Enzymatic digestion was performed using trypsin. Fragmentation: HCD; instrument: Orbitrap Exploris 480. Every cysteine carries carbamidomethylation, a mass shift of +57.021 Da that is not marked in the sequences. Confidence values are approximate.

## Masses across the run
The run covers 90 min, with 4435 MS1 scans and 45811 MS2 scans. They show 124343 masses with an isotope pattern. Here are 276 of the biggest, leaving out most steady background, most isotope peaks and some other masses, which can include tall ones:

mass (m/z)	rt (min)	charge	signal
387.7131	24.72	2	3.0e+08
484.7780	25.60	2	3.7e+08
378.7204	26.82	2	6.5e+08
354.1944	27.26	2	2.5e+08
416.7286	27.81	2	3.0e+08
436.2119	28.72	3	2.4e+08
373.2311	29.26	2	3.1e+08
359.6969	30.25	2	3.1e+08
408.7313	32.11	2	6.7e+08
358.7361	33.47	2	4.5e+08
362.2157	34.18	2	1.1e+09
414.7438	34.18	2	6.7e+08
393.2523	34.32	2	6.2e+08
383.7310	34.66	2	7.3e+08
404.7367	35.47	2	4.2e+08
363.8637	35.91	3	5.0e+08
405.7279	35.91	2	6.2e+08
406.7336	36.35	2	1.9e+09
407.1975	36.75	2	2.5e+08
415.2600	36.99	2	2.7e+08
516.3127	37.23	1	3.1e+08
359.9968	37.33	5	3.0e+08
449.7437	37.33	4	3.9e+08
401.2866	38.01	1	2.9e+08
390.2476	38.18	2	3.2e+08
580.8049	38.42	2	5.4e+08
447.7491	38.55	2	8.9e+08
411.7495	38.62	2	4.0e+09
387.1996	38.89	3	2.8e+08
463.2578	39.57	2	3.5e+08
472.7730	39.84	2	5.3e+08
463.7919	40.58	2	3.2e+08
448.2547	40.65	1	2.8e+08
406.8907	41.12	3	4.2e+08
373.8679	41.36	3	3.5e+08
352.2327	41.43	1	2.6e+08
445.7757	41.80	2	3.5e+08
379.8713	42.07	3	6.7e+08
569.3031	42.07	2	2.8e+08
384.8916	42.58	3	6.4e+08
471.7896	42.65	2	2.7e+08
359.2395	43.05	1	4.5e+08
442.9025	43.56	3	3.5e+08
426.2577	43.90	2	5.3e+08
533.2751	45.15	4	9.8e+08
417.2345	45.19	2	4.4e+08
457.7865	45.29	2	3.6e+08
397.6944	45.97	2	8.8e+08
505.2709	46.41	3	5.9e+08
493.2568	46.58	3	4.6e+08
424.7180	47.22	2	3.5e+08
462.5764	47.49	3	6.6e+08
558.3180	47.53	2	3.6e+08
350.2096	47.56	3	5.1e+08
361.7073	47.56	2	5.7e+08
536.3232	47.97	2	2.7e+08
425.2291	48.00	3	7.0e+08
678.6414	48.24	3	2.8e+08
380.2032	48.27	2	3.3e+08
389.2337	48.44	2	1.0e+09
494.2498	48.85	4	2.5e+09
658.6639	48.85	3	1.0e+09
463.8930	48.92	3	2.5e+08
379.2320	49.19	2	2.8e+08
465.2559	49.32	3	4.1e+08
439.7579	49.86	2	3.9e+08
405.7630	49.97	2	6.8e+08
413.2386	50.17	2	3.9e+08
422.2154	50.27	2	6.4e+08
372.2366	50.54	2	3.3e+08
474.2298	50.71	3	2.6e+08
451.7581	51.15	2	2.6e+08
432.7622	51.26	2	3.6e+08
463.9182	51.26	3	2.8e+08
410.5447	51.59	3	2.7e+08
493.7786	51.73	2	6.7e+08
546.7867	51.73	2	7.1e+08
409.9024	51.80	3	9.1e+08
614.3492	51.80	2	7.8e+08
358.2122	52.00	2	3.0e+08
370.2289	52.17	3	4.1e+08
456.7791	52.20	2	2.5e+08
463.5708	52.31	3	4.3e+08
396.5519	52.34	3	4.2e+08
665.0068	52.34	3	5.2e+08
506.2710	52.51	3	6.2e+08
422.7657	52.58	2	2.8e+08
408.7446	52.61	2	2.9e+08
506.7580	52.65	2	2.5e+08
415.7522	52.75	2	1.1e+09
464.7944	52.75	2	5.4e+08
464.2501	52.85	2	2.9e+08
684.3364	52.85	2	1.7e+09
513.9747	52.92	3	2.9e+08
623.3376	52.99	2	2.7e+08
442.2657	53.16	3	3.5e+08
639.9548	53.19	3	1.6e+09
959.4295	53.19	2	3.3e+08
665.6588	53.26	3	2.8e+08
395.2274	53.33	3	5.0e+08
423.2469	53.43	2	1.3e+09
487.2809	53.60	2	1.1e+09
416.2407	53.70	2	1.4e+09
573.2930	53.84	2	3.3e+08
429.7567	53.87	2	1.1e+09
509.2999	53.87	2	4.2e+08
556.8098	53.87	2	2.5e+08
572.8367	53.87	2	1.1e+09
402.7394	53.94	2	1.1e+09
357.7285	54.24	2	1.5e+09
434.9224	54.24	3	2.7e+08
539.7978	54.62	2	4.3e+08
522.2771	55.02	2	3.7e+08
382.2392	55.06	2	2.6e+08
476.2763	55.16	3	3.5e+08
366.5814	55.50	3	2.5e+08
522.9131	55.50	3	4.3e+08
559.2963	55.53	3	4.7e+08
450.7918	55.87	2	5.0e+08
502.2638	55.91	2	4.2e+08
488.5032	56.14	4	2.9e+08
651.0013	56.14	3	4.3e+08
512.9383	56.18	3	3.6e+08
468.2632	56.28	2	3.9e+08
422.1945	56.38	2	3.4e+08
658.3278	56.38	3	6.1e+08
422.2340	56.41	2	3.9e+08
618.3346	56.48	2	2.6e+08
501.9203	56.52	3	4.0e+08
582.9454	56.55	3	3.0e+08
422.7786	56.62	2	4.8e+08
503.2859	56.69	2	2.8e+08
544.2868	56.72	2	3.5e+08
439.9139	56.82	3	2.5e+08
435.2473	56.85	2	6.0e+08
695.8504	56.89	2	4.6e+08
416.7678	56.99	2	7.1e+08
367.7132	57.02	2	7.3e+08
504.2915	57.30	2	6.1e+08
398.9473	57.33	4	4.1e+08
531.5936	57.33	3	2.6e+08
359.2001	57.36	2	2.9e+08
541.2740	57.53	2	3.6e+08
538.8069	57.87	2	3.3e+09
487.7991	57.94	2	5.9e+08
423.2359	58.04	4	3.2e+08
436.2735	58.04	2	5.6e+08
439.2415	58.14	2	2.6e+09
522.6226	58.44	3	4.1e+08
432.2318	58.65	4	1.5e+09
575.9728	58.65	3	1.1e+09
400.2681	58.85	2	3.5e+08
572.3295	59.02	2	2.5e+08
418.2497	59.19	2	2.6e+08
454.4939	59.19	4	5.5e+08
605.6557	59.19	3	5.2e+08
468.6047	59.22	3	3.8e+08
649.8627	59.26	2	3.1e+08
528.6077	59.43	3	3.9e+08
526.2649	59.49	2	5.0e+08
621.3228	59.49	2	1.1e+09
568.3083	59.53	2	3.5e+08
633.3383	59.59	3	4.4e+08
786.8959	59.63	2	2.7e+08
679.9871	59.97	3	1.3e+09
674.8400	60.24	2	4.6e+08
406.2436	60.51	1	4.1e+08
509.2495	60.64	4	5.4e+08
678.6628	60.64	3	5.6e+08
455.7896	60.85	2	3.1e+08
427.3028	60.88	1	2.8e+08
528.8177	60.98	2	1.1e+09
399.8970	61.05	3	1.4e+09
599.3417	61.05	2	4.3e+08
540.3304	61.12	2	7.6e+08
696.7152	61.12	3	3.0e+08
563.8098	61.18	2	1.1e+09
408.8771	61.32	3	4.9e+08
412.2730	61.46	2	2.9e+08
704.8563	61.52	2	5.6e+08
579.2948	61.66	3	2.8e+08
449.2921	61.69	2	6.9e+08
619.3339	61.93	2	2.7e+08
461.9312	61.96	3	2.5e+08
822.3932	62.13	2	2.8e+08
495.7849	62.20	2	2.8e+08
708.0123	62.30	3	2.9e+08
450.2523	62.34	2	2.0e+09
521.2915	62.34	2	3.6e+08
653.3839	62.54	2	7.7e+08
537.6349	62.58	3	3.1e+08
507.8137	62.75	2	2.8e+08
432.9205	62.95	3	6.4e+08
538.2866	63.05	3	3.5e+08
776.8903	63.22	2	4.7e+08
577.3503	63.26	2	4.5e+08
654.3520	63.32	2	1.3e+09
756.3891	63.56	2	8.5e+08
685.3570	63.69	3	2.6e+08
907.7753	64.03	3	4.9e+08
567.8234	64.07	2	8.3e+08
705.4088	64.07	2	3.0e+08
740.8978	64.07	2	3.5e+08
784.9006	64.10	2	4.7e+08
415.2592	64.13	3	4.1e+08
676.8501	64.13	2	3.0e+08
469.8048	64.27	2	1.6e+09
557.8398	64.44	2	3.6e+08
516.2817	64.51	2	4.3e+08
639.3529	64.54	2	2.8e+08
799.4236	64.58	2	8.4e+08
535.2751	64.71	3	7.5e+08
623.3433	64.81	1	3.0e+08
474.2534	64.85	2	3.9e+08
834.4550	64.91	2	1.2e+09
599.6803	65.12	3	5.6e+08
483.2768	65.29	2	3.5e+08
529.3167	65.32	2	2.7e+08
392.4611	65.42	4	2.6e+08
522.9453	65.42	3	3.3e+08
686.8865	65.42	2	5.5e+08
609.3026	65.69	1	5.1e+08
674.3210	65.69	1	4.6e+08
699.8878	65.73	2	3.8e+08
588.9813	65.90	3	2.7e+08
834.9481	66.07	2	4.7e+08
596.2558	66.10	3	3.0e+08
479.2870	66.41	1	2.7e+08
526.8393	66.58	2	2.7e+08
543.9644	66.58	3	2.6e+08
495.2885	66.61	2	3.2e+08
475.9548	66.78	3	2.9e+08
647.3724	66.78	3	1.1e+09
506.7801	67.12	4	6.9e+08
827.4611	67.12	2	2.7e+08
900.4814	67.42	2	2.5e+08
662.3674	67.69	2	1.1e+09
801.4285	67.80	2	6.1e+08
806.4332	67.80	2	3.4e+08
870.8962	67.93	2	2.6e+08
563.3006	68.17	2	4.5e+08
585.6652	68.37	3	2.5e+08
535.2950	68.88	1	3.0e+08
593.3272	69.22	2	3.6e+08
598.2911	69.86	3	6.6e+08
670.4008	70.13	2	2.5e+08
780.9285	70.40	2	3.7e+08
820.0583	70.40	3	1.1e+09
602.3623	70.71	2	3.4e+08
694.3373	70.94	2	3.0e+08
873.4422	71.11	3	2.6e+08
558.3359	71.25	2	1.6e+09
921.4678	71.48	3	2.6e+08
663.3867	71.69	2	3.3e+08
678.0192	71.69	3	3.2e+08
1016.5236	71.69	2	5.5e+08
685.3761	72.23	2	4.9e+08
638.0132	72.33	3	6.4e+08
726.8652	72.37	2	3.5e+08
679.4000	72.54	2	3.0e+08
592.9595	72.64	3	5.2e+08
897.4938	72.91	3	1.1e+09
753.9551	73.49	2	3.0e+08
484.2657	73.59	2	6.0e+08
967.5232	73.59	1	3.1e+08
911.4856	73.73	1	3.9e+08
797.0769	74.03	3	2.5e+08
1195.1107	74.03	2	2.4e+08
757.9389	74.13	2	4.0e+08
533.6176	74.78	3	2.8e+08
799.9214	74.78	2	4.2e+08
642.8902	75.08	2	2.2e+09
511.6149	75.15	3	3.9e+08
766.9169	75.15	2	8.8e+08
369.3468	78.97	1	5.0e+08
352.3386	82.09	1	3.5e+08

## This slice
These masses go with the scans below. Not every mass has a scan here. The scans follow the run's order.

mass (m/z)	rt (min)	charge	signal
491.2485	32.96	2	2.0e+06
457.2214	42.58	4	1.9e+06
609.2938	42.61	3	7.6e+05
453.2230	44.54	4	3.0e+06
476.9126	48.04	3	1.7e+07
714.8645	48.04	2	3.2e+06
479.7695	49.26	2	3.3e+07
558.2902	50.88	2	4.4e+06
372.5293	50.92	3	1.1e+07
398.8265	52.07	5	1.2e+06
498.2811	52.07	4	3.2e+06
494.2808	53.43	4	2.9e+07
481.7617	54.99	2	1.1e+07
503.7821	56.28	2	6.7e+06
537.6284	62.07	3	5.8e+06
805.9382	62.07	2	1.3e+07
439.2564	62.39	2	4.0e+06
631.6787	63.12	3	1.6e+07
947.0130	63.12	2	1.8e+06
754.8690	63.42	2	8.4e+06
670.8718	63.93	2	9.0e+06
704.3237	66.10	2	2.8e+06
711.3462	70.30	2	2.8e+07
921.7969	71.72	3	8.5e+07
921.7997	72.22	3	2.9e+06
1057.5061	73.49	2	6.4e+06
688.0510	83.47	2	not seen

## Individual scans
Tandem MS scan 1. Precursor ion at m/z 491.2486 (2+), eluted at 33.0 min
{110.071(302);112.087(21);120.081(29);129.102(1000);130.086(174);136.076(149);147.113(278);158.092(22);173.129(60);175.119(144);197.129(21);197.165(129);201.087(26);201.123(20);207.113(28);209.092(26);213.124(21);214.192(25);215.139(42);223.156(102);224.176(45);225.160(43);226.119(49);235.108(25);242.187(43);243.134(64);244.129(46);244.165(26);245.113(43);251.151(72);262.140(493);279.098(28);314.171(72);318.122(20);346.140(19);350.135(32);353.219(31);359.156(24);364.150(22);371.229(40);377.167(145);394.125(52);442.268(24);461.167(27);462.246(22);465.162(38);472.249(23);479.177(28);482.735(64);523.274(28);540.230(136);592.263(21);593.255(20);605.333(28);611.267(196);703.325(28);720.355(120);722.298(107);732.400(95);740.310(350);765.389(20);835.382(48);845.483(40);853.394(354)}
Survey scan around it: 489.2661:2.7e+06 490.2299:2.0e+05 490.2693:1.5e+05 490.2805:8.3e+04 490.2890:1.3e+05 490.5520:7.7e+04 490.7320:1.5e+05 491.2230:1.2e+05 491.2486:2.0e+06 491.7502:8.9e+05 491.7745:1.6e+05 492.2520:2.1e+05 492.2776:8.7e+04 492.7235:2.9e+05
Marked peaks:
- 147.113: y1 +K
- 262.140: y2 +D
- 377.167: y3 +D
- 540.230: y4 +Y
- 611.267: y5 +A
- 740.310: y6 +E
- 853.394: y7 +L
- 242.187: b2 +KL
- 371.229: b3 +E
- 442.268: b4 +A
- 605.333: b5 +Y
- 720.355: b6 +D
- 835.382: b7 +D
- 129.102: y1-H2O
- 130.086: y1-NH3
- 244.129: y2-H2O
- 245.113: y2-NH3
- 359.156: y3-H2O
- 593.255: y5-H2O
- 722.298: y6-H2O
- 224.176: b2-H2O
- 225.160: b2-NH3
- 353.219: b3-H2O
- 213.124: b4-NH3++
- 703.325: b6-NH3
- 214.192: a2
- 482.735: parent-NH3++
- 201.087: int EA
- 207.113: int AY-CO
- 215.139: int LE-CO
- 235.108: int AY
- 243.134: int LE
- 279.098: int YD
- 314.171: int LEA
- 346.140: int EAY-H2O
- 350.135: int AYD
- 364.150: int EAY
- 394.125: int YDD
- 465.162: int AYDD
- 479.177: int EAYD
- 136.076: imm Y
Ranking:
1. KLEAYDDK	99%

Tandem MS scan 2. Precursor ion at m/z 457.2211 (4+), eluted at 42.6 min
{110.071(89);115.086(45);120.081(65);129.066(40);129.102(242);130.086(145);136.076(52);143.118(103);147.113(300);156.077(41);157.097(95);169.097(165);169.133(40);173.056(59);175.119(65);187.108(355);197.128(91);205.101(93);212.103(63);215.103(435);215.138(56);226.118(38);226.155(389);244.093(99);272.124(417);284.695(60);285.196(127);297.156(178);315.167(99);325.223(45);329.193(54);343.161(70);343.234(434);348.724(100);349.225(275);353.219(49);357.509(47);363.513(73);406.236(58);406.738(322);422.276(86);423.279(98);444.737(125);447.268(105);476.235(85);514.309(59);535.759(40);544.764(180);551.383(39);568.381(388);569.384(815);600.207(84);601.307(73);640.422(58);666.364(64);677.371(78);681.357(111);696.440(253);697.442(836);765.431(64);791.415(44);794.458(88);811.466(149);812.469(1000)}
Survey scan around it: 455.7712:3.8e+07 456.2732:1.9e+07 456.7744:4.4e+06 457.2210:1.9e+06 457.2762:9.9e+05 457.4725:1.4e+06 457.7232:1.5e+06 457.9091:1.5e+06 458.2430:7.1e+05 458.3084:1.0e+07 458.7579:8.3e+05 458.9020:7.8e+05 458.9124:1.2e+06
Marked peaks:
- 175.119: y1 +R
- 329.193: y3 +PG
- 514.309: y5 +GK
- 677.371: y6 +Y
- 791.415: y7 +N
- 444.737: y8++ +P
- 600.207: b5
- 110.071: imm H
- 136.076: imm Y
Ranking:
1. AM(ox)HEDPQIPNYGKPGR	90%

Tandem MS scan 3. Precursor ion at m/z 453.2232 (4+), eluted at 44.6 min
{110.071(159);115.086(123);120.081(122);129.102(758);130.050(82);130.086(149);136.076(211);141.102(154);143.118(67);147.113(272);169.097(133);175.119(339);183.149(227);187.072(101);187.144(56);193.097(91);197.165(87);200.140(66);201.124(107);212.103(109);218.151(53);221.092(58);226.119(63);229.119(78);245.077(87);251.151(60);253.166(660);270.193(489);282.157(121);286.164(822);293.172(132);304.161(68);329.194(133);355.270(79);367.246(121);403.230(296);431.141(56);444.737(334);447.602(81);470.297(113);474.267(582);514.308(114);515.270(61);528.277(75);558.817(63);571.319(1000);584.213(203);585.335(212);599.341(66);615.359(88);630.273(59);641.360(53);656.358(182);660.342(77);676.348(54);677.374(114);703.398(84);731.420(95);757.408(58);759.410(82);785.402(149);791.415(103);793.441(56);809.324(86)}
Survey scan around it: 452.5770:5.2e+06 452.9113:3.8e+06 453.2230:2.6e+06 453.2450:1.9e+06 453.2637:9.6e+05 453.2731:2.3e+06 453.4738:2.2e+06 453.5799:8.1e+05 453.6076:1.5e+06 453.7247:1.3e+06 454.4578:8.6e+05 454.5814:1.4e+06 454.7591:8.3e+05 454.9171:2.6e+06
Compared with scan 2, the neutral mass is about 15.99 Da lighter. Shared peaks include scan 2's y1, y3, y5, y6, y7 and y8++. Moved by the same mass: scan 2's b5 to 584.213.
Marked peaks:
- 175.119: y1 +R
- 329.194: y3 +PG
- 514.308: y5 +GK
- 677.374: y6 +Y
- 791.415: y7 +N
- 444.737: y8++ +P
- 584.213: b5
- 809.324: b7 +PQ
- 660.342: y6-NH3
- 110.071: imm H
- 136.076: imm Y
Ranking:
1. AMHEDPQIPNYGKPGR	99%
Likely interfering peptide: KILDEGEPAVER [z=3] - y2 304.161, b3 355.270, y3 403.230, b4 470.297, y4 474.267, y5 571.319, b5 599.341, b6 656.358, b7 785.402

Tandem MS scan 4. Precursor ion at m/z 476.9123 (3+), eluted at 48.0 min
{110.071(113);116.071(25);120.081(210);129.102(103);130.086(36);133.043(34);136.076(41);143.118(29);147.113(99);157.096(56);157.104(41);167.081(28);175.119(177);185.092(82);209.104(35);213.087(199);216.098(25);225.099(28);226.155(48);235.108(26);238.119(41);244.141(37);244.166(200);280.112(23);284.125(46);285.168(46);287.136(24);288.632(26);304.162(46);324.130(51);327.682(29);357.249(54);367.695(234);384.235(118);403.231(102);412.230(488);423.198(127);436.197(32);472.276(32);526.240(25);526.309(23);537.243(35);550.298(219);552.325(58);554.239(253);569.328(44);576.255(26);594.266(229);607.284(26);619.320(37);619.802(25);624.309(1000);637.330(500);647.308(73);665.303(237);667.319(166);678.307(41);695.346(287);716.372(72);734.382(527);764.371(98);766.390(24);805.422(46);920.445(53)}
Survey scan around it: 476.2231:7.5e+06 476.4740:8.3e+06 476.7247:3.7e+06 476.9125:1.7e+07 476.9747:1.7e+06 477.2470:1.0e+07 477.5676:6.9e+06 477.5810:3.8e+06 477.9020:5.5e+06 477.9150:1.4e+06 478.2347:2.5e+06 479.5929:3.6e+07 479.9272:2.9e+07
Marked peaks:
- 175.119: y1 +R
- 304.162: y2 +E
- 403.231: y3 +V
- 550.298: y4 +F
- 637.330: y5 +S
- 734.382: y6 +P
- 367.695: y6++
- 805.422: y7 +A
- 920.445: y8 +D
- 244.141: b2 +RS
- 412.230: b4 +PA
- 624.309: b6 +PD
- 695.346: b7 +A
- 287.136: y2-NH3
- 619.320: y5-H2O
- 716.372: y6-H2O
- 607.284: b6-NH3
- 384.235: a4
- 157.096: int SP-CO
- 167.081: int SP-H2O
- 185.092: int SP
- 213.087: int PD
- 235.108: int SF
- 284.125: int APD
- 120.081: imm F
Ranking:
1. RSPAPDAPSFVER	99%

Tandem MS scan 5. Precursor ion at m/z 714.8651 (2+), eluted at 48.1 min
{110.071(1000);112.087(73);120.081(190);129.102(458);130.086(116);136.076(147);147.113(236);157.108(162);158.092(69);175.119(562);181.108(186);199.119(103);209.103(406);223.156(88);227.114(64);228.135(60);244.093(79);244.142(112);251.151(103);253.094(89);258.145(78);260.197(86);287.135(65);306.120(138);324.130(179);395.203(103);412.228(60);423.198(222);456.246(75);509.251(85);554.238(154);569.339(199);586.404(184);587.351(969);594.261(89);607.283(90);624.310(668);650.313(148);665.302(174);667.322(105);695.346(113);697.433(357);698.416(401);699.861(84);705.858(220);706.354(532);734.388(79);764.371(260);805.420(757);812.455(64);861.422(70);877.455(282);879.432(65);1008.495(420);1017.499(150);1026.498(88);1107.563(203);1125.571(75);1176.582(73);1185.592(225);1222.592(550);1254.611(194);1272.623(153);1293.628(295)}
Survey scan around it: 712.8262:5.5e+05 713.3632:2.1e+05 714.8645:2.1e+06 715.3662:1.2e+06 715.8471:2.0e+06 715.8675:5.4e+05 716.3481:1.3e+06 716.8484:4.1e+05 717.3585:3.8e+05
Same neutral mass as scan 4, at another charge and at about the same time. Shared peaks include scan 4's b2, b4, b6, b7, y1, y6 and y7.
Marked peaks:
- 175.119: y1 +R
- 734.388: y6
- 805.420: y7 +A
- 1017.499: y9 +PD
- 509.251: y9++
- 1185.592: y11 +PA
- 1272.623: y12 +S
- 244.142: b2 +RS
- 412.228: b4 +PA
- 624.310: b6 +PD
- 695.346: b7 +A
- 879.432: b9 +PS
- 1026.498: b10 +F
- 1125.571: b11 +V
- 1254.611: b12 +E
- 157.108: y1-H2O
- 158.092: y1-NH3
- 287.135: y2-NH3
- 227.114: b2-NH3
- 395.203: b4-NH3
- 607.283: b6-NH3
- 861.422: b9-H2O
- 1008.495: b10-H2O
- 1107.563: b11-H2O
- 705.858: parent-H2O++
- 706.354: parent-NH3++
- 112.087: imm R-NH3
- 120.081: imm F
Ranking:
1. RSPAPDAPSFVER	99%

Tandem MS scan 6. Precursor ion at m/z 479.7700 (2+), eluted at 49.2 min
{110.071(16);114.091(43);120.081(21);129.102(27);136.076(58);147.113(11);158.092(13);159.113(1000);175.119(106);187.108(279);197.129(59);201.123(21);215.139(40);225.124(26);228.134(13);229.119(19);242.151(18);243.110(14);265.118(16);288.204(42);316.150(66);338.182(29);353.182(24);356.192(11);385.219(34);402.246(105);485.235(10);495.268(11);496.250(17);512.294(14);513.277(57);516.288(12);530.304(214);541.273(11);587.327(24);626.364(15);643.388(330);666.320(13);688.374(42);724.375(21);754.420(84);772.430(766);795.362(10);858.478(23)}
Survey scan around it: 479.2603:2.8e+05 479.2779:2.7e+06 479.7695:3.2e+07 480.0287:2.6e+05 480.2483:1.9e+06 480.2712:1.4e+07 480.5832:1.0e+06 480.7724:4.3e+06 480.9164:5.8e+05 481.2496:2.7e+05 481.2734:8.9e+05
Marked peaks:
- 175.119: y1 +R
- 288.204: y2 +L
- 402.246: y3 +N
- 530.304: y4 +Q
- 643.388: y5 +L
- 772.430: y6 +E
- 187.108: b2 +SV
- 316.150: b3 +E
- 158.092: y1-NH3
- 385.219: y3-NH3
- 512.294: y4-H2O
- 513.277: y4-NH3
- 626.364: y5-NH3
- 754.420: y6-H2O
- 159.113: a2
- 201.123: int VE-CO
- 228.134: int NL
- 229.119: int VE
- 242.151: int LQ
- 243.110: int QN
- 356.192: int LQN
- 485.235: int ELQN
Ranking:
1. SVELQNLR	99%

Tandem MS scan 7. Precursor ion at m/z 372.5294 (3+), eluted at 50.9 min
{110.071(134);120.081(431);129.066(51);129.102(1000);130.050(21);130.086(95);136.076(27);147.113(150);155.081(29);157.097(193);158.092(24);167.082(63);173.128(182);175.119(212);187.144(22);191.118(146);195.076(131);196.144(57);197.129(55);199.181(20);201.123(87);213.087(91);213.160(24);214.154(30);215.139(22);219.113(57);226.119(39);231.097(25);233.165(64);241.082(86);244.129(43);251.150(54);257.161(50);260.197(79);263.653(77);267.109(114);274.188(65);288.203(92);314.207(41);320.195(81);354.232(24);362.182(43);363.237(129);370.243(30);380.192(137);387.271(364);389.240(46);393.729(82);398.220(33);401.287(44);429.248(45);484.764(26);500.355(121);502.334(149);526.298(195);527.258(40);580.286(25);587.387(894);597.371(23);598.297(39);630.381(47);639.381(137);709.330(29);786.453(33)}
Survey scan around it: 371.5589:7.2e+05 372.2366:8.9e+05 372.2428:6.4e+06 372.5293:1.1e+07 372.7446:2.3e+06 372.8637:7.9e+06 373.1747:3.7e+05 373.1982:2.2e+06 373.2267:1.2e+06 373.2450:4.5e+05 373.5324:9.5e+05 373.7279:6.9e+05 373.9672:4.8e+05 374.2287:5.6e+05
Marked peaks:
- 147.113: y1 +K
- 260.197: y2 +I
- 389.240: y3 +E
- 526.298: y4 +H
- 263.653: y4++
- 639.381: y5 +L
- 320.195: y5++
- 786.453: y6 +F
- 393.729: y6++
- 429.248: y7++ +A
- 129.102: y1-H2O
- 130.086: y1-NH3
- 484.764: y8-H2O++
- 241.082: b2-H2O
- 709.330: b6-H2O
- 231.097: a2
- 362.182: int LHE-H2O
- 380.192: int LHE
- 398.220: int FLH
- 527.258: int FLHE
- 110.071: imm H
- 120.081: imm F
Ranking:
1. EEAFLHEIK	99%

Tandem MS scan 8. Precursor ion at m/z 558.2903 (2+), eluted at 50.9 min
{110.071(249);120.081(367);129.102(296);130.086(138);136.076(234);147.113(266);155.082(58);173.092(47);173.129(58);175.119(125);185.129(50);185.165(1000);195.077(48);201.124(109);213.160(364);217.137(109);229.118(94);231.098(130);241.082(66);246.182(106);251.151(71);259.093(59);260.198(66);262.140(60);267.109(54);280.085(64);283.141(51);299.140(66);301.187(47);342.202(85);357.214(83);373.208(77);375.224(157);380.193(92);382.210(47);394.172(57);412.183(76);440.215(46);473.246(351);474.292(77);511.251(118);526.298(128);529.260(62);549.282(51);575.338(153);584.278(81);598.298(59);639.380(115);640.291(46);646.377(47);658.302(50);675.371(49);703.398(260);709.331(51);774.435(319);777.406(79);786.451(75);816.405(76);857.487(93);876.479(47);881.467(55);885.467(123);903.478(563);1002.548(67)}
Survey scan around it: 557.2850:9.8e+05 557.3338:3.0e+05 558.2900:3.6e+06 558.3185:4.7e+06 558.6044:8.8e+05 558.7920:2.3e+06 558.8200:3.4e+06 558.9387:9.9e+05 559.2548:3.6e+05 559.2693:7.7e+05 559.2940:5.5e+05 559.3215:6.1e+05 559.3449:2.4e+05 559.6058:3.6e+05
The same neutral mass as scan 7, at another charge and at about the same time. Recurring here: that scan's y1, y2, y4, y5 and y6.
Marked peaks:
- 147.113: y1 +K
- 260.198: y2 +I
- 526.298: y4 +HE
- 639.380: y5 +L
- 786.451: y6 +F
- 857.487: y7 +A
- 259.093: b2 +EE
- 129.102: y1-H2O
- 130.086: y1-NH3
- 241.082: b2-H2O
- 709.331: b6-H2O
- 231.098: a2
- 549.282: parent-H2O++
- 380.193: int LHE
- 110.071: imm H
- 120.081: imm F
Ranking:
1. EEAFLHEIK	99%
Likely interfering peptide: LVEAGATVEVK [z=2] - b2 213.160, y2 246.182, b3 342.202, y3 375.224, y4 474.292, y5 575.338, y6 646.377, y7 703.398, y8 774.435, y9 903.478, y10 1002.548

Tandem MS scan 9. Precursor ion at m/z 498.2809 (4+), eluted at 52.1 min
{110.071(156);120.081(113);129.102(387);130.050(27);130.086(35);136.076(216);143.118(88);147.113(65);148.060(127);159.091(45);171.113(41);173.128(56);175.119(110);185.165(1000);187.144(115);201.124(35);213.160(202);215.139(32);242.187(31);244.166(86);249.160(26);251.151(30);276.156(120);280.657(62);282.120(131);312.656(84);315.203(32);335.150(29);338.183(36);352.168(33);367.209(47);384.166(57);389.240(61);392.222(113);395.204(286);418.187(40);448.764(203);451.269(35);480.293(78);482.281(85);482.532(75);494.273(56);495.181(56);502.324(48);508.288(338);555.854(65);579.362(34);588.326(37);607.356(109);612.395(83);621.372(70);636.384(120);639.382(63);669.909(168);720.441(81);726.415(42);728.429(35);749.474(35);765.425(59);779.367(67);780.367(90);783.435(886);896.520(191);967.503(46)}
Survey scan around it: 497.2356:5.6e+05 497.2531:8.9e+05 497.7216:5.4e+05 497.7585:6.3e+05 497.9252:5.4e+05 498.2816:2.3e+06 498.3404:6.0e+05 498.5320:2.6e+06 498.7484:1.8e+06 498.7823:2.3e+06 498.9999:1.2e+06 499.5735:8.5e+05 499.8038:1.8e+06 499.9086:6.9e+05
Marked peaks:
- 175.119: y1 +R
- 728.429: y6
- 555.854: y9++ +IIR
- 612.395: y10++ +I
- 669.909: y11++ +D
- 418.187: b3 +M(ox)RN
- 384.166: b6++ +PHD
- 482.281: parent-CH4SO++++
- 110.071: imm H
- 482.532: parent-CH4SO++++ 13C
Ranking:
1. M(ox)RNPHDIIIRPIITER	90%

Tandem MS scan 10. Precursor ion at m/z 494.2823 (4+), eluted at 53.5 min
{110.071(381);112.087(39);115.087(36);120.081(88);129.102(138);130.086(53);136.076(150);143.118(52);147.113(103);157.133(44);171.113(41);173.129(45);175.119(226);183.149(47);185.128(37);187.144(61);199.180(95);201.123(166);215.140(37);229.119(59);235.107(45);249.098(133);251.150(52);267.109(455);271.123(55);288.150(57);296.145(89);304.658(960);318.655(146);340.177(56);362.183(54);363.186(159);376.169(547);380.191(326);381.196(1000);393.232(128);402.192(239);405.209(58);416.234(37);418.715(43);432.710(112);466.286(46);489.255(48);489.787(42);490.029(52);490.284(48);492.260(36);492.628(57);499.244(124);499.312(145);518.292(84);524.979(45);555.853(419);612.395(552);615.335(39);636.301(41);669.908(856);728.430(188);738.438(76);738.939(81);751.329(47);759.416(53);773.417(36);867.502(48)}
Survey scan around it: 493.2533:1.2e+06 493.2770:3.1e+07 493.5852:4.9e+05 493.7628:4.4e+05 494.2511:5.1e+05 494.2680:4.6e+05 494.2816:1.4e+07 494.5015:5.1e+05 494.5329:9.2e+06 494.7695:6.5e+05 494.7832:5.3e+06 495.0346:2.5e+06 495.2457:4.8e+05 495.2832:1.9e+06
Relative to scan 9, this peptide measures about 15.99 Da lighter. Shared peaks include that scan's y1, y6, y9++, y10++ and y11++. Moved by the same mass, divided by the ion's charge: that scan's b3 to 402.192, b6++ to 376.169.
Marked peaks:
- 175.119: y1 +R
- 405.209: y3 +TE
- 518.292: y4 +I
- 728.430: y6 +PI
- 499.312: y8++ +IR
- 555.853: y9++ +I
- 612.395: y10++ +I
- 669.908: y11++ +D
- 738.438: y12++ +H
- 492.628: y12+++
- 524.979: y13+++ +P
- 288.150: b2 +MR
- 402.192: b3 +N
- 499.244: b4 +P
- 636.301: b5 +H
- 318.655: b5++
- 751.329: b6 +D
- 376.169: b6++
- 432.710: b7++ +I
- 489.255: b8++ +I
- 416.234: b10+++ +IR
- 867.502: y7-NH3
- 271.123: b2-NH3
- 615.335: b10-NH3++
- 490.029: parent-NH3++++
- 187.144: int IT-CO
- 201.123: int DI-CO
- 215.140: int IT
- 229.119: int DI
- 110.071: imm H
- 112.087: imm R-NH3
- 490.284: parent-NH3++++ 13C
- 738.939: y12++ 13C
Ranking:
1. MRNPHDIIIRPIITER	99%

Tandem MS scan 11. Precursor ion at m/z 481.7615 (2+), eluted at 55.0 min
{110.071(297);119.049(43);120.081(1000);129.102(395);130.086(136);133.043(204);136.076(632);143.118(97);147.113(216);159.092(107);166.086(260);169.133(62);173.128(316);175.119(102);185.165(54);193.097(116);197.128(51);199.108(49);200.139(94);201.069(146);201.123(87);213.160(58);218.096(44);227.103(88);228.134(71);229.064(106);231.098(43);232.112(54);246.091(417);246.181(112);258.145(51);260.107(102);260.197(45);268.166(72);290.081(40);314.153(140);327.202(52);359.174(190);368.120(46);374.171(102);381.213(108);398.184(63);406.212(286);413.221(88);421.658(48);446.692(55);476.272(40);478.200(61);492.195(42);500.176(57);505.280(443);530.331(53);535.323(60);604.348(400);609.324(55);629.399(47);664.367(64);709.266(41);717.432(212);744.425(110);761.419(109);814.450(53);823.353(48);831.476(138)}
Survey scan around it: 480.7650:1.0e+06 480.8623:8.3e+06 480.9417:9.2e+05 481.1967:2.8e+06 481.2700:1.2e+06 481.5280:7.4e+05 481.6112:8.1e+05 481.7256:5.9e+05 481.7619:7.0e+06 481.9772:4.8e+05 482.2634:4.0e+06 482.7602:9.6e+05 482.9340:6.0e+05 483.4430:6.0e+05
Marked peaks:
- 147.113: y1 +K
- 246.181: y2 +V
- 406.212: y3 +C
- 505.280: y4 +V
- 604.348: y5 +V
- 717.432: y6 +I
- 831.476: y7 +N
- 246.091: b2 +MN
- 359.174: b3 +I
- 129.102: y1-H2O
- 130.086: y1-NH3
- 814.450: y7-NH3
- 229.064: b2-NH3
- 218.096: a2
- 327.202: int NIV
- 133.043: imm C(cam)
Ranking:
1. MNIVVCVK	99%

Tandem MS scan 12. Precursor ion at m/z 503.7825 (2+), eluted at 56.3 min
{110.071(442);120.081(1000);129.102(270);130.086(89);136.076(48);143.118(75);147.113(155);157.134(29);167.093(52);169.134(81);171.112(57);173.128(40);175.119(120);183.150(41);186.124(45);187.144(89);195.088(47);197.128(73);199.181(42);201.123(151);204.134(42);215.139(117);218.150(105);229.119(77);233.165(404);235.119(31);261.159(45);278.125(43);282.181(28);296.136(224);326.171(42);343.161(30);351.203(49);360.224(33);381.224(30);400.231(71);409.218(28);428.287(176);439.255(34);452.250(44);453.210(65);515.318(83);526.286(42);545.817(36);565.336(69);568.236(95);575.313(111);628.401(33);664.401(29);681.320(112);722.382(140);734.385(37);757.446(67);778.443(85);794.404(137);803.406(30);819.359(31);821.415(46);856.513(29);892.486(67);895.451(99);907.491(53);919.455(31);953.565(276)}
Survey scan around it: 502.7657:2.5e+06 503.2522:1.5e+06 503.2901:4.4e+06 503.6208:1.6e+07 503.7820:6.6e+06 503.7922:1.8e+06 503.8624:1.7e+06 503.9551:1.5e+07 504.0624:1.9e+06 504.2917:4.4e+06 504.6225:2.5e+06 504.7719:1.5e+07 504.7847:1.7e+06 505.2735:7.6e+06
Marked peaks:
- 147.113: y1 +K
- 351.203: y3 +GF
- 452.250: y4 +T
- 565.336: y5 +L
- 664.401: y6 +V
- 778.443: y7 +N
- 907.491: y8 +E
- 229.119: b2 +VE
- 343.161: b3 +N
- 129.102: y1-H2O
- 130.086: y1-NH3
- 201.123: a2
- 120.081: imm F
Ranking:
1. VENVLTGFK	98%

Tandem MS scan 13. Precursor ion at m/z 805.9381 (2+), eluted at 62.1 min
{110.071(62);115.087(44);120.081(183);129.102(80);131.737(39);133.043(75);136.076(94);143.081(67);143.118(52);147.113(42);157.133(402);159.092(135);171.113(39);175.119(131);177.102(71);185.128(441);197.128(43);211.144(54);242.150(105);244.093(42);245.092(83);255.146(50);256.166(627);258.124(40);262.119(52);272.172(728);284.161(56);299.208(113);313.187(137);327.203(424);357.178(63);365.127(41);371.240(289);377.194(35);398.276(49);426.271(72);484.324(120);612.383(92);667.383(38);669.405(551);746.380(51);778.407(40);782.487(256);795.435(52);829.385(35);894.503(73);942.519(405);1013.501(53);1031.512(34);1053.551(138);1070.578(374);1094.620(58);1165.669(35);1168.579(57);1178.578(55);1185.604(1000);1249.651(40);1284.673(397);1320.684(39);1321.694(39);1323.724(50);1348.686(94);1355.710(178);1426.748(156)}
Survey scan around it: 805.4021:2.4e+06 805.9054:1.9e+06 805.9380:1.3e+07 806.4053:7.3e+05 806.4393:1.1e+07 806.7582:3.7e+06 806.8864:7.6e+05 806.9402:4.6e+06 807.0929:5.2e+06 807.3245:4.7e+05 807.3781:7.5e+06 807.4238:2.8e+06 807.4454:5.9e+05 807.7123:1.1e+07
Marked peaks:
- 175.119: y1 +R
- 272.172: y2 +P
- 371.240: y3 +V
- 484.324: y4 +I
- 612.383: y5 +Q
- 669.405: y6 +G
- 782.487: y7 +I
- 942.519: y8 +C
- 1070.578: y9 +Q
- 1185.604: y10 +D
- 1284.673: y11 +V
- 1355.710: y12 +A
- 1426.748: y13 +A
- 185.128: b2 +AI
- 256.166: b3 +A
- 327.203: b4 +A
- 426.271: b5 +V
- 829.385: b8 +DQC
- 255.146: y2-NH3
- 1053.551: y9-NH3
- 1168.579: y10-NH3
- 1321.694: b13-H2O
- 157.133: a2
- 299.208: a4
- 398.276: a5
- 115.087: int AA-CO
- 143.081: int AA
- 143.118: int AV-CO
- 171.113: int AV
- 197.128: int VP
- 242.150: int QI
- 244.093: int DQ
- 357.178: int AAVD
- 133.043: imm C(cam)
Ranking:
1. AIAAVDQCIGQIVPR	99%

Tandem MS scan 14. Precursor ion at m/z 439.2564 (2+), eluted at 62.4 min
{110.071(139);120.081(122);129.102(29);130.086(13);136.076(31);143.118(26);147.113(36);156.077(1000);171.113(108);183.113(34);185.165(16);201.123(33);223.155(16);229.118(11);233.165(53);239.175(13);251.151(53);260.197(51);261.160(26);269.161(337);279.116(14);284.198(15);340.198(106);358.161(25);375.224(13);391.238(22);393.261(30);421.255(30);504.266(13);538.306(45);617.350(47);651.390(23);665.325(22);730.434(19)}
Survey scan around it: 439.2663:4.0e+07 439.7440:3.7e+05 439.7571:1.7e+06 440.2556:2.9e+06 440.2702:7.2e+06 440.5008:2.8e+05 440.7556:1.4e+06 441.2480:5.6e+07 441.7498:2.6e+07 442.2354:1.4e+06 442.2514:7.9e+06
Marked peaks:
- 147.113: y1 +K
- 260.197: y2 +L
- 375.224: y3 +D
- 504.266: y4 +E
- 617.350: y5 +L
- 730.434: y6 +L
- 261.160: b2 +FL
- 129.102: y1-H2O
- 130.086: y1-NH3
- 233.165: a2
- 120.081: imm F
Ranking:
1. FLLEDLK	98%

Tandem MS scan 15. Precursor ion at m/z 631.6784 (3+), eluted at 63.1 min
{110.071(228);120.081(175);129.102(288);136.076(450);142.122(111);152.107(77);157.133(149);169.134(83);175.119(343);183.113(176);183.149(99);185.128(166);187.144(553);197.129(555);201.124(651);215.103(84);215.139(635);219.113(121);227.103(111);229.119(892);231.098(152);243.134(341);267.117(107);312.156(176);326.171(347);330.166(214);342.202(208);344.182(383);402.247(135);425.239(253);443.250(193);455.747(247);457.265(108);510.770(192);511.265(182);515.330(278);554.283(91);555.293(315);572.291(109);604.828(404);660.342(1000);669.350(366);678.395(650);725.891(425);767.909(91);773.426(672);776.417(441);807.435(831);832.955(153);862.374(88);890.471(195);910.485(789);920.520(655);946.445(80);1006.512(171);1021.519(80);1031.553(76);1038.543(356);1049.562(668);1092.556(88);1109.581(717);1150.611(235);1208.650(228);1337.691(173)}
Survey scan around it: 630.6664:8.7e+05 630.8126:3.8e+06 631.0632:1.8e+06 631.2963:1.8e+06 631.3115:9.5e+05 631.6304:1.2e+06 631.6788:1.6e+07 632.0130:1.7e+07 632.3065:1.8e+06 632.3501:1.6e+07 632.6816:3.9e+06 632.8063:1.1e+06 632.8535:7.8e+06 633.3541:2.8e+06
Marked peaks:
- 175.119: y1 +R
- 660.342: y6
- 773.426: y7 +L
- 910.485: y8 +H
- 455.747: y8++
- 1038.543: y9 +Q
- 1109.581: y10 +A
- 555.293: y10++
- 1208.650: y11 +V
- 604.828: y11++
- 1337.691: y12 +E
- 669.350: y12++
- 725.891: y13++ +L
- 776.417: y14++ +T
- 832.955: y15++ +L
- 890.471: y16++ +D
- 229.119: b2 +ID
- 342.202: b3 +L
- 443.250: b4 +T
- 1021.519: y9-NH3
- 510.770: y9-H2O++
- 511.265: y9-NH3++
- 1092.556: y10-NH3
- 767.909: y14-NH3++
- 425.239: b4-H2O
- 201.124: a2
- 243.134: int LE
- 312.156: int DLT-H2O
- 330.166: int DLT
- 110.071: imm H
Ranking:
1. IDLTLEVAQHLGNNTVR	99%
Likely interfering peptide: LTELEYLNLR [z=2] - b2 215.139, b3 344.182, y3 402.247, b4 457.265, y4 515.330, y5 678.395, y6 807.435, y7 920.520, y8 1049.562, y9 1150.611

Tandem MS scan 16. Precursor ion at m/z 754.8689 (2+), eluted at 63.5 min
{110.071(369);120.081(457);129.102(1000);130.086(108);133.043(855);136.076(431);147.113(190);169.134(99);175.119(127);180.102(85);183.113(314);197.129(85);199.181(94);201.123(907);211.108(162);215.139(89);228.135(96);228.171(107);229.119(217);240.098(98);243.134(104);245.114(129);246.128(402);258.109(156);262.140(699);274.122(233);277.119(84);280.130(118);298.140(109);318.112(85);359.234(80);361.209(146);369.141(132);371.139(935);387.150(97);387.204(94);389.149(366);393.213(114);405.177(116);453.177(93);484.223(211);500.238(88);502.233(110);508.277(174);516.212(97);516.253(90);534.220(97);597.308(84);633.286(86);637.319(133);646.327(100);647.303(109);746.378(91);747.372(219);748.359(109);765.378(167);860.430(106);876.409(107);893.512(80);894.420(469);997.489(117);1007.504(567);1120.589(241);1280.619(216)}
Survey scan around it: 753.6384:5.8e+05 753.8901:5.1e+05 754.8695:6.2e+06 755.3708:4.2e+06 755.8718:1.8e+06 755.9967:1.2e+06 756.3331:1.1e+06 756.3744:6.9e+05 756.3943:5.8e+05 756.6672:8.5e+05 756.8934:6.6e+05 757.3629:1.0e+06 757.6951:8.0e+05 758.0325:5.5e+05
Marked peaks:
- 262.140: y2 +KD
- 361.209: y3 +V
- 508.277: y4 +F
- 637.319: y5 +E
- 765.378: y6 +Q
- 894.420: y7 +E
- 1007.504: y8 +L
- 1120.589: y9 +L
- 1280.619: y10 +C
- 229.119: b2 +EV
- 389.149: b3 +C
- 502.233: b4 +L
- 245.114: y2-NH3
- 747.372: y6-H2O
- 748.359: y6-NH3
- 876.409: y7-H2O
- 211.108: b2-H2O
- 371.139: b3-H2O
- 484.223: b4-H2O
- 597.308: b5-H2O
- 201.123: a2
- 215.139: int LE-CO
- 228.171: int VK
- 240.098: int EQ-H2O
- 243.134: int LE
- 246.128: int CL-CO
- 258.109: int EQ
- 274.122: int CL
- 277.119: int EF
- 369.141: int EQE-H2O
- 387.150: int EQE
- 387.204: int CLL
- 405.177: int QEF
- 500.238: int LEQE
- 516.253: int CLLE
- 534.220: int EQEF
- 120.081: imm F
- 133.043: imm C(cam)
Ranking:
1. EVCLLEQEFVKD	99%

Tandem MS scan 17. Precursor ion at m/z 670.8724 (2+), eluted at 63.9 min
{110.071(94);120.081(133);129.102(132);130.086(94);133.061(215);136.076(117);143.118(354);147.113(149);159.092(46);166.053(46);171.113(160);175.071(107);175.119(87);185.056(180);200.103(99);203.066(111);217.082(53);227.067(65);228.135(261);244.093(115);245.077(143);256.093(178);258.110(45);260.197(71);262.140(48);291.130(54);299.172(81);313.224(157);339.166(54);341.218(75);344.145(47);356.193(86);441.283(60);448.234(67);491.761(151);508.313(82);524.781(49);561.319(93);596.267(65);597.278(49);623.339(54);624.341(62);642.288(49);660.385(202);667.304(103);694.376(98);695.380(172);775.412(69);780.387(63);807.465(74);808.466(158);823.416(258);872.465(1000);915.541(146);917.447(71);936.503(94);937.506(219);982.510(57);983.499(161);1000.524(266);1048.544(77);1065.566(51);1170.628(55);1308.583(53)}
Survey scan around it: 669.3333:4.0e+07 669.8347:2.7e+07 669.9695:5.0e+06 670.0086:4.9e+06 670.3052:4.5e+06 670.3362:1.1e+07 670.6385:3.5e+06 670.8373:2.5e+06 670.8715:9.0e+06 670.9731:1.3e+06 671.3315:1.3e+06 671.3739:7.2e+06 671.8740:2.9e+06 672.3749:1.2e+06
Marked peaks:
- 175.119: y1 +R
- 448.234: y3 +IC
- 561.319: y4 +L
- 660.385: y5 +V
- 775.412: y6 +D
- 872.465: y7 +P
- 1000.524: y8 +Q
- 1170.628: y10 +GI
- 171.113: b2 +GL
- 228.135: b3 +G
- 341.218: b4 +I
- 982.510: y8-H2O
- 983.499: y8-NH3
- 491.761: y8-H2O++
- 143.118: a2
- 313.224: a4
- 299.172: int GIQ
Ranking:
1. GLGIQPDVLICR	99%
Likely interfering peptide: DSAQELADTFIK [z=2] - y1 147.113, b2 203.066, y2 260.197, y4 508.313, y5 623.339, y6 694.376, y7 807.465, y8 936.503

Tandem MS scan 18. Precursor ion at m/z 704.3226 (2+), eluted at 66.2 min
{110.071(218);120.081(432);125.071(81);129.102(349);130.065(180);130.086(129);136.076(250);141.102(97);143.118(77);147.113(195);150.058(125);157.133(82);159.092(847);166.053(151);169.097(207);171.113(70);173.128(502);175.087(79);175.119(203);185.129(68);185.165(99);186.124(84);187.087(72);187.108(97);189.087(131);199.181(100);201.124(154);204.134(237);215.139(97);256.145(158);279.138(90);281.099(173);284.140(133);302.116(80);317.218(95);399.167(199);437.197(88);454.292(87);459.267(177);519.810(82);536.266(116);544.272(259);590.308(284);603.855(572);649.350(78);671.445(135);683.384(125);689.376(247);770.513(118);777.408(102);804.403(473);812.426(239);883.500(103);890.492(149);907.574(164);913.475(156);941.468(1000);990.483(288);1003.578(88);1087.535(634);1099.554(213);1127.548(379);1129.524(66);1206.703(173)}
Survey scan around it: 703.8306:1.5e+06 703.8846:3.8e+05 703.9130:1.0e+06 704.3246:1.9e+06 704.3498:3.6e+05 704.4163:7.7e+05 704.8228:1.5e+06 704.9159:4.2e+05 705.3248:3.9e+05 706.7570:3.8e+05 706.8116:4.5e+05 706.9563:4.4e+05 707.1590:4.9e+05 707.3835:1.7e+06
Marked peaks:
- 150.058: y1 +M
- 281.099: y2 +M
- 683.384: b7
- 812.426: b8 +E
- 941.468: b9 +E
- 1127.548: b10 +W
- 913.475: a9
- 1099.554: a10
- 159.092: imm W
Ranking:
1. RGPSATLEEWMM	80%
2. something else	20%

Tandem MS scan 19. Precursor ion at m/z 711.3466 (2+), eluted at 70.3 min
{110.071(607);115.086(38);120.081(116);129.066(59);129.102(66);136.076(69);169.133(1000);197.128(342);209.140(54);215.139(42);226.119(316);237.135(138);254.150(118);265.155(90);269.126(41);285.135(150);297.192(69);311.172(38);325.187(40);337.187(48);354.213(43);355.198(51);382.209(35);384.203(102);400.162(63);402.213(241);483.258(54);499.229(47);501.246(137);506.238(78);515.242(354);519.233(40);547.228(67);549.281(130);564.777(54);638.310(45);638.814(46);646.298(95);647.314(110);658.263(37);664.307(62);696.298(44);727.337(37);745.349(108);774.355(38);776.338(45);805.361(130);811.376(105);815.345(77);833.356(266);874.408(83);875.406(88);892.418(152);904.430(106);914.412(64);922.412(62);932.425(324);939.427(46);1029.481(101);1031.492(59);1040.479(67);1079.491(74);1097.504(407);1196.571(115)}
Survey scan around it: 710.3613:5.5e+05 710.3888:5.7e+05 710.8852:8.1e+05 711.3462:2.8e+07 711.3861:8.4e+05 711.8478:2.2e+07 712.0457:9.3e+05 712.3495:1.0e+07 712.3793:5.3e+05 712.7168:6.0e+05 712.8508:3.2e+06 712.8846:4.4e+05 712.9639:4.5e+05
Marked peaks:
- 265.155: y2 +VF
- 402.213: y3 +H
- 549.281: y4 +F
- 664.307: y5 +D
- 811.376: y6 +F
- 939.427: y7 +Q
- 1040.479: y8 +T
- 1097.504: y9 +G
- 1196.571: y10 +V
- 647.314: y11++ +P
- 129.066: b2 +GA
- 226.119: b3 +P
- 325.187: b4 +V
- 382.209: b5 +G
- 483.258: b6 +T
- 384.203: y3-H2O
- 646.298: y5-H2O
- 922.412: y7-NH3
- 1079.491: y9-H2O
- 638.310: y11-H2O++
- 297.192: a4
- 354.213: a5
- 254.150: int PVG
- 355.198: int PVGT
- 400.162: int DFH
- 499.229: int DFHV
- 547.228: int FDFH
- 110.071: imm H
- 120.081: imm F
- 638.814: y11-H2O++ 13C
Ranking:
1. GAPVGTQFDFHVF	99%

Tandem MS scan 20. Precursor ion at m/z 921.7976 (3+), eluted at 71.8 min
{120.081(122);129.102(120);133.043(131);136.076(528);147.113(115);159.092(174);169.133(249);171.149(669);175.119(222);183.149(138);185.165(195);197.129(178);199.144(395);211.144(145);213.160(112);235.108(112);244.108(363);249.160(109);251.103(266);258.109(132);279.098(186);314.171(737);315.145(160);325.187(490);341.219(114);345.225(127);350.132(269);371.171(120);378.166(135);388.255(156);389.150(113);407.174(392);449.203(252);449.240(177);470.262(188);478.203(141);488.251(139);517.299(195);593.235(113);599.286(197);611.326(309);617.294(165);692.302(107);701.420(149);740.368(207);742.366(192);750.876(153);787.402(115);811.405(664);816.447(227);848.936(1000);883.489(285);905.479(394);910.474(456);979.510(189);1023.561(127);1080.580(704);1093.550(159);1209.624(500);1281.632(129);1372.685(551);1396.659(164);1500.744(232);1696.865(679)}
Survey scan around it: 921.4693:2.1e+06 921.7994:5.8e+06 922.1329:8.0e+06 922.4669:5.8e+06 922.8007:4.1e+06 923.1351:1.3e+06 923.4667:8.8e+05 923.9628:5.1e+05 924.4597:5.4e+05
Marked peaks:
- 175.119: y1 +R
- 345.225: y3 +AV
- 611.326: y5 +HE
- 740.368: y6 +E
- 811.405: y7 +A
- 910.474: y8 +V
- 1023.561: y9 +L
- 1080.580: y10 +G
- 1209.624: y11 +E
- 1372.685: y12 +Y
- 1500.744: y13 +Q
- 750.876: y13++
- 1696.865: y15 +PV
- 848.936: y15++
- 905.479: y16++ +L
- 199.144: b2 +VV
- 314.171: b3 +D
- 742.366: y13-NH3++
- 171.149: a2
- 169.133: int PV-CO
- 183.149: int LP-CO
- 197.129: int PV
- 211.144: int LP
- 235.108: int YA
- 244.108: int GW
- 251.103: int DY-CO
- 279.098: int DY
- 315.145: int AGW
- 325.187: int PVQ
- 350.132: int DYA
- 378.166: int VDY
- 407.174: int GWY
- 449.203: int VDYA
- 488.251: int PVQY
- 617.294: int PVQYE
- 136.076: imm Y
- 159.092: imm W
Ranking:
1. VVDYAGWYLPVQYEGLVAEHEAVR	99%
Likely interfering peptide: VIQEVSNLPLCLDSTNYDAIEAGLK [z=3] - y1 147.113, b2 213.160, b3 341.219, y4 388.255, b4 470.262, y5 517.299, y7 701.420, y8 816.447, b8 883.489, y9 979.510, y10 1093.550, y12 1281.632, y13 1396.659

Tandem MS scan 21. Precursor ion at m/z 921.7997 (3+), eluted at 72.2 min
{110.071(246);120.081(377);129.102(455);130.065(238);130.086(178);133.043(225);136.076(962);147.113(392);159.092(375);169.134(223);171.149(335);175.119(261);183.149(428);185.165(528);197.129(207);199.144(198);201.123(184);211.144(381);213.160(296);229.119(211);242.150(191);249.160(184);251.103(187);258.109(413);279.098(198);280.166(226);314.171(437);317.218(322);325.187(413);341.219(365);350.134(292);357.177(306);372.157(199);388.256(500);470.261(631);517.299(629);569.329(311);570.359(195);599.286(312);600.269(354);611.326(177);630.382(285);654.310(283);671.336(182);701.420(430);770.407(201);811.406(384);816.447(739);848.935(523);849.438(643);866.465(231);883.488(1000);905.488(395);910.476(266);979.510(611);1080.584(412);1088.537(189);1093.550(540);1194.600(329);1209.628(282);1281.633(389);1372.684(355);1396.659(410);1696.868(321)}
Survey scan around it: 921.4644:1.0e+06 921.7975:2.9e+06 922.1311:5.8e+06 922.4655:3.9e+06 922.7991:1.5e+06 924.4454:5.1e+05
Same precursor as scan 20 and at about the same time. Shared peaks include scan 20's y7, y8, y10, y11, y12, y15, y15++ and y16++.
Marked peaks:
- 175.119: y1 +R
- 611.326: y5
- 811.406: y7 +AE
- 910.476: y8 +V
- 1080.584: y10 +GL
- 1209.628: y11 +E
- 1372.684: y12 +Y
- 1696.868: y15 +PVQ
- 848.935: y15++
- 905.488: y16++ +L
- 199.144: b2 +VV
- 314.171: b3 +D
- 171.149: a2
- 325.187: int PVQ
- 350.134: int DYA
- 110.071: imm H
- 136.076: imm Y
- 159.092: imm W
- 849.438: y15++ 13C
Ranking:
1. VVDYAGWYLPVQYEGLVAEHEAVR	90%
Likely interfering peptide: VIQEVSNLPLCLDSTNYDAIEAGLK [z=3] - y1 147.113, b2 213.160, y3 317.218, b3 341.219, y4 388.256, b4 470.261, y5 517.299, b5 569.329, y6 630.382, y7 701.420, b7 770.407, y8 816.447, b8 883.488, y9 979.510, y10 1093.550, y11 1194.600, y12 1281.633, y13 1396.659

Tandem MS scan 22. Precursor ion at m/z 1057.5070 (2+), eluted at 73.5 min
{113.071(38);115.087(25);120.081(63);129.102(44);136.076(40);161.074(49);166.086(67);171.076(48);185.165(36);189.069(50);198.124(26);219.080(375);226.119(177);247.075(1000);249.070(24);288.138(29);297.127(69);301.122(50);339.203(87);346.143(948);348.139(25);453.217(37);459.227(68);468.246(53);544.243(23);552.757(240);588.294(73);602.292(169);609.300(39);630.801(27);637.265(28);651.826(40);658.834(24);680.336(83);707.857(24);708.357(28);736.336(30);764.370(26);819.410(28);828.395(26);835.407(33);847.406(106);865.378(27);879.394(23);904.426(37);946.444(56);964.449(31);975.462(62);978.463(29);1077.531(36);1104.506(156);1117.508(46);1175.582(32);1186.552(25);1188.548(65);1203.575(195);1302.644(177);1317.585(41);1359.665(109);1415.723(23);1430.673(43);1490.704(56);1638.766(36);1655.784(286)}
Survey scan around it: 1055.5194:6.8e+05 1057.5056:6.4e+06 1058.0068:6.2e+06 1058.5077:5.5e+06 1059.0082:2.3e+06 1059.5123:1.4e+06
Marked peaks:
- 166.086: y1 +F
- 297.127: y2 +M
- 453.217: y4 +VG
- 946.444: y9
- 1117.508: y11 +GN
- 1188.548: y12 +A
- 1317.585: y13 +E
- 1430.673: y14 +L
- 1655.784: y16 +PQ
- 828.395: y16++
- 247.075: b2 +DM
- 346.143: b3 +V
- 459.227: b4 +I
- 1638.766: y16-NH3
- 219.080: a2
- 161.074: int GM-CO
- 189.069: int GM
- 198.124: int PQ-CO
- 226.119: int PQ
- 288.138: int VGM
- 339.203: int IPQ
- 468.246: int PQLE
- 120.081: imm F
Ranking:
1. DMVIPQLEAGNHGAEVVGMF	99%

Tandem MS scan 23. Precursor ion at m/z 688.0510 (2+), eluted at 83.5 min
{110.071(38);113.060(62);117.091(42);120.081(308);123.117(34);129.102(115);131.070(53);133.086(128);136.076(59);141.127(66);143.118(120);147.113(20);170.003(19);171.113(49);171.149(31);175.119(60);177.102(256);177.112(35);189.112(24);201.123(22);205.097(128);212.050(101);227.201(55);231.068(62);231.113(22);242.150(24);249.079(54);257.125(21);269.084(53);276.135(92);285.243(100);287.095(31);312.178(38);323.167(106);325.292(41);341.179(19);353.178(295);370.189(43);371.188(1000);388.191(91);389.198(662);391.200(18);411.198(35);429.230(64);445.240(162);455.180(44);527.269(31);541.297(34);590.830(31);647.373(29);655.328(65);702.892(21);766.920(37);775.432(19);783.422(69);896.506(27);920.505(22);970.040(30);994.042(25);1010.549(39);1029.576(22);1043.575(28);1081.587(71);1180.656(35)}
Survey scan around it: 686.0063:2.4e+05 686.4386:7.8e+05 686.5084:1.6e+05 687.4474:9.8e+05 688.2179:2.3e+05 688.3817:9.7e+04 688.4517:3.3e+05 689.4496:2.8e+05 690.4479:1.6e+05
Marked peaks: none
Ranking: no confident match

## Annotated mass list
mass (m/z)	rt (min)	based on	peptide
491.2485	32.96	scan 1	KLEAYDDK
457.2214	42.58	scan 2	AM(ox)HEDPQIPNYGKPGR
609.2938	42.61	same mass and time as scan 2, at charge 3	AM(ox)HEDPQIPNYGKPGR
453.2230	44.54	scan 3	AMHEDPQIPNYGKPGR
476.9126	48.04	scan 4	RSPAPDAPSFVER
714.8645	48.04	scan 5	RSPAPDAPSFVER
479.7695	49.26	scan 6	SVELQNLR
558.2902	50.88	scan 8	EEAFLHEIK
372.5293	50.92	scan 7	EEAFLHEIK
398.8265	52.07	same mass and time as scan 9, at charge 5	M(ox)RNPHDIIIRPIITER
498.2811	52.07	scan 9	M(ox)RNPHDIIIRPIITER
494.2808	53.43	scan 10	MRNPHDIIIRPIITER
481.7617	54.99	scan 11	MNIVVCVK
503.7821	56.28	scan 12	VENVLTGFK
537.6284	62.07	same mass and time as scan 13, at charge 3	AIAAVDQCIGQIVPR
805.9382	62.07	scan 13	AIAAVDQCIGQIVPR
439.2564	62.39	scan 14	FLLEDLK
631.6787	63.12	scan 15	IDLTLEVAQHLGNNTVR
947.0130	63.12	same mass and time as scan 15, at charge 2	IDLTLEVAQHLGNNTVR
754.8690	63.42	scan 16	EVCLLEQEFVKD
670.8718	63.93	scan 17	GLGIQPDVLICR
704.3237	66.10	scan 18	RGPSATLEEWMM (uncertain)
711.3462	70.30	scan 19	GAPVGTQFDFHVF
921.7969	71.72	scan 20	VVDYAGWYLPVQYEGLVAEHEAVR
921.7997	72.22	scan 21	VVDYAGWYLPVQYEGLVAEHEAVR
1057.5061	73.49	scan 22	DMVIPQLEAGNHGAEVVGMF
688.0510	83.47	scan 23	unknown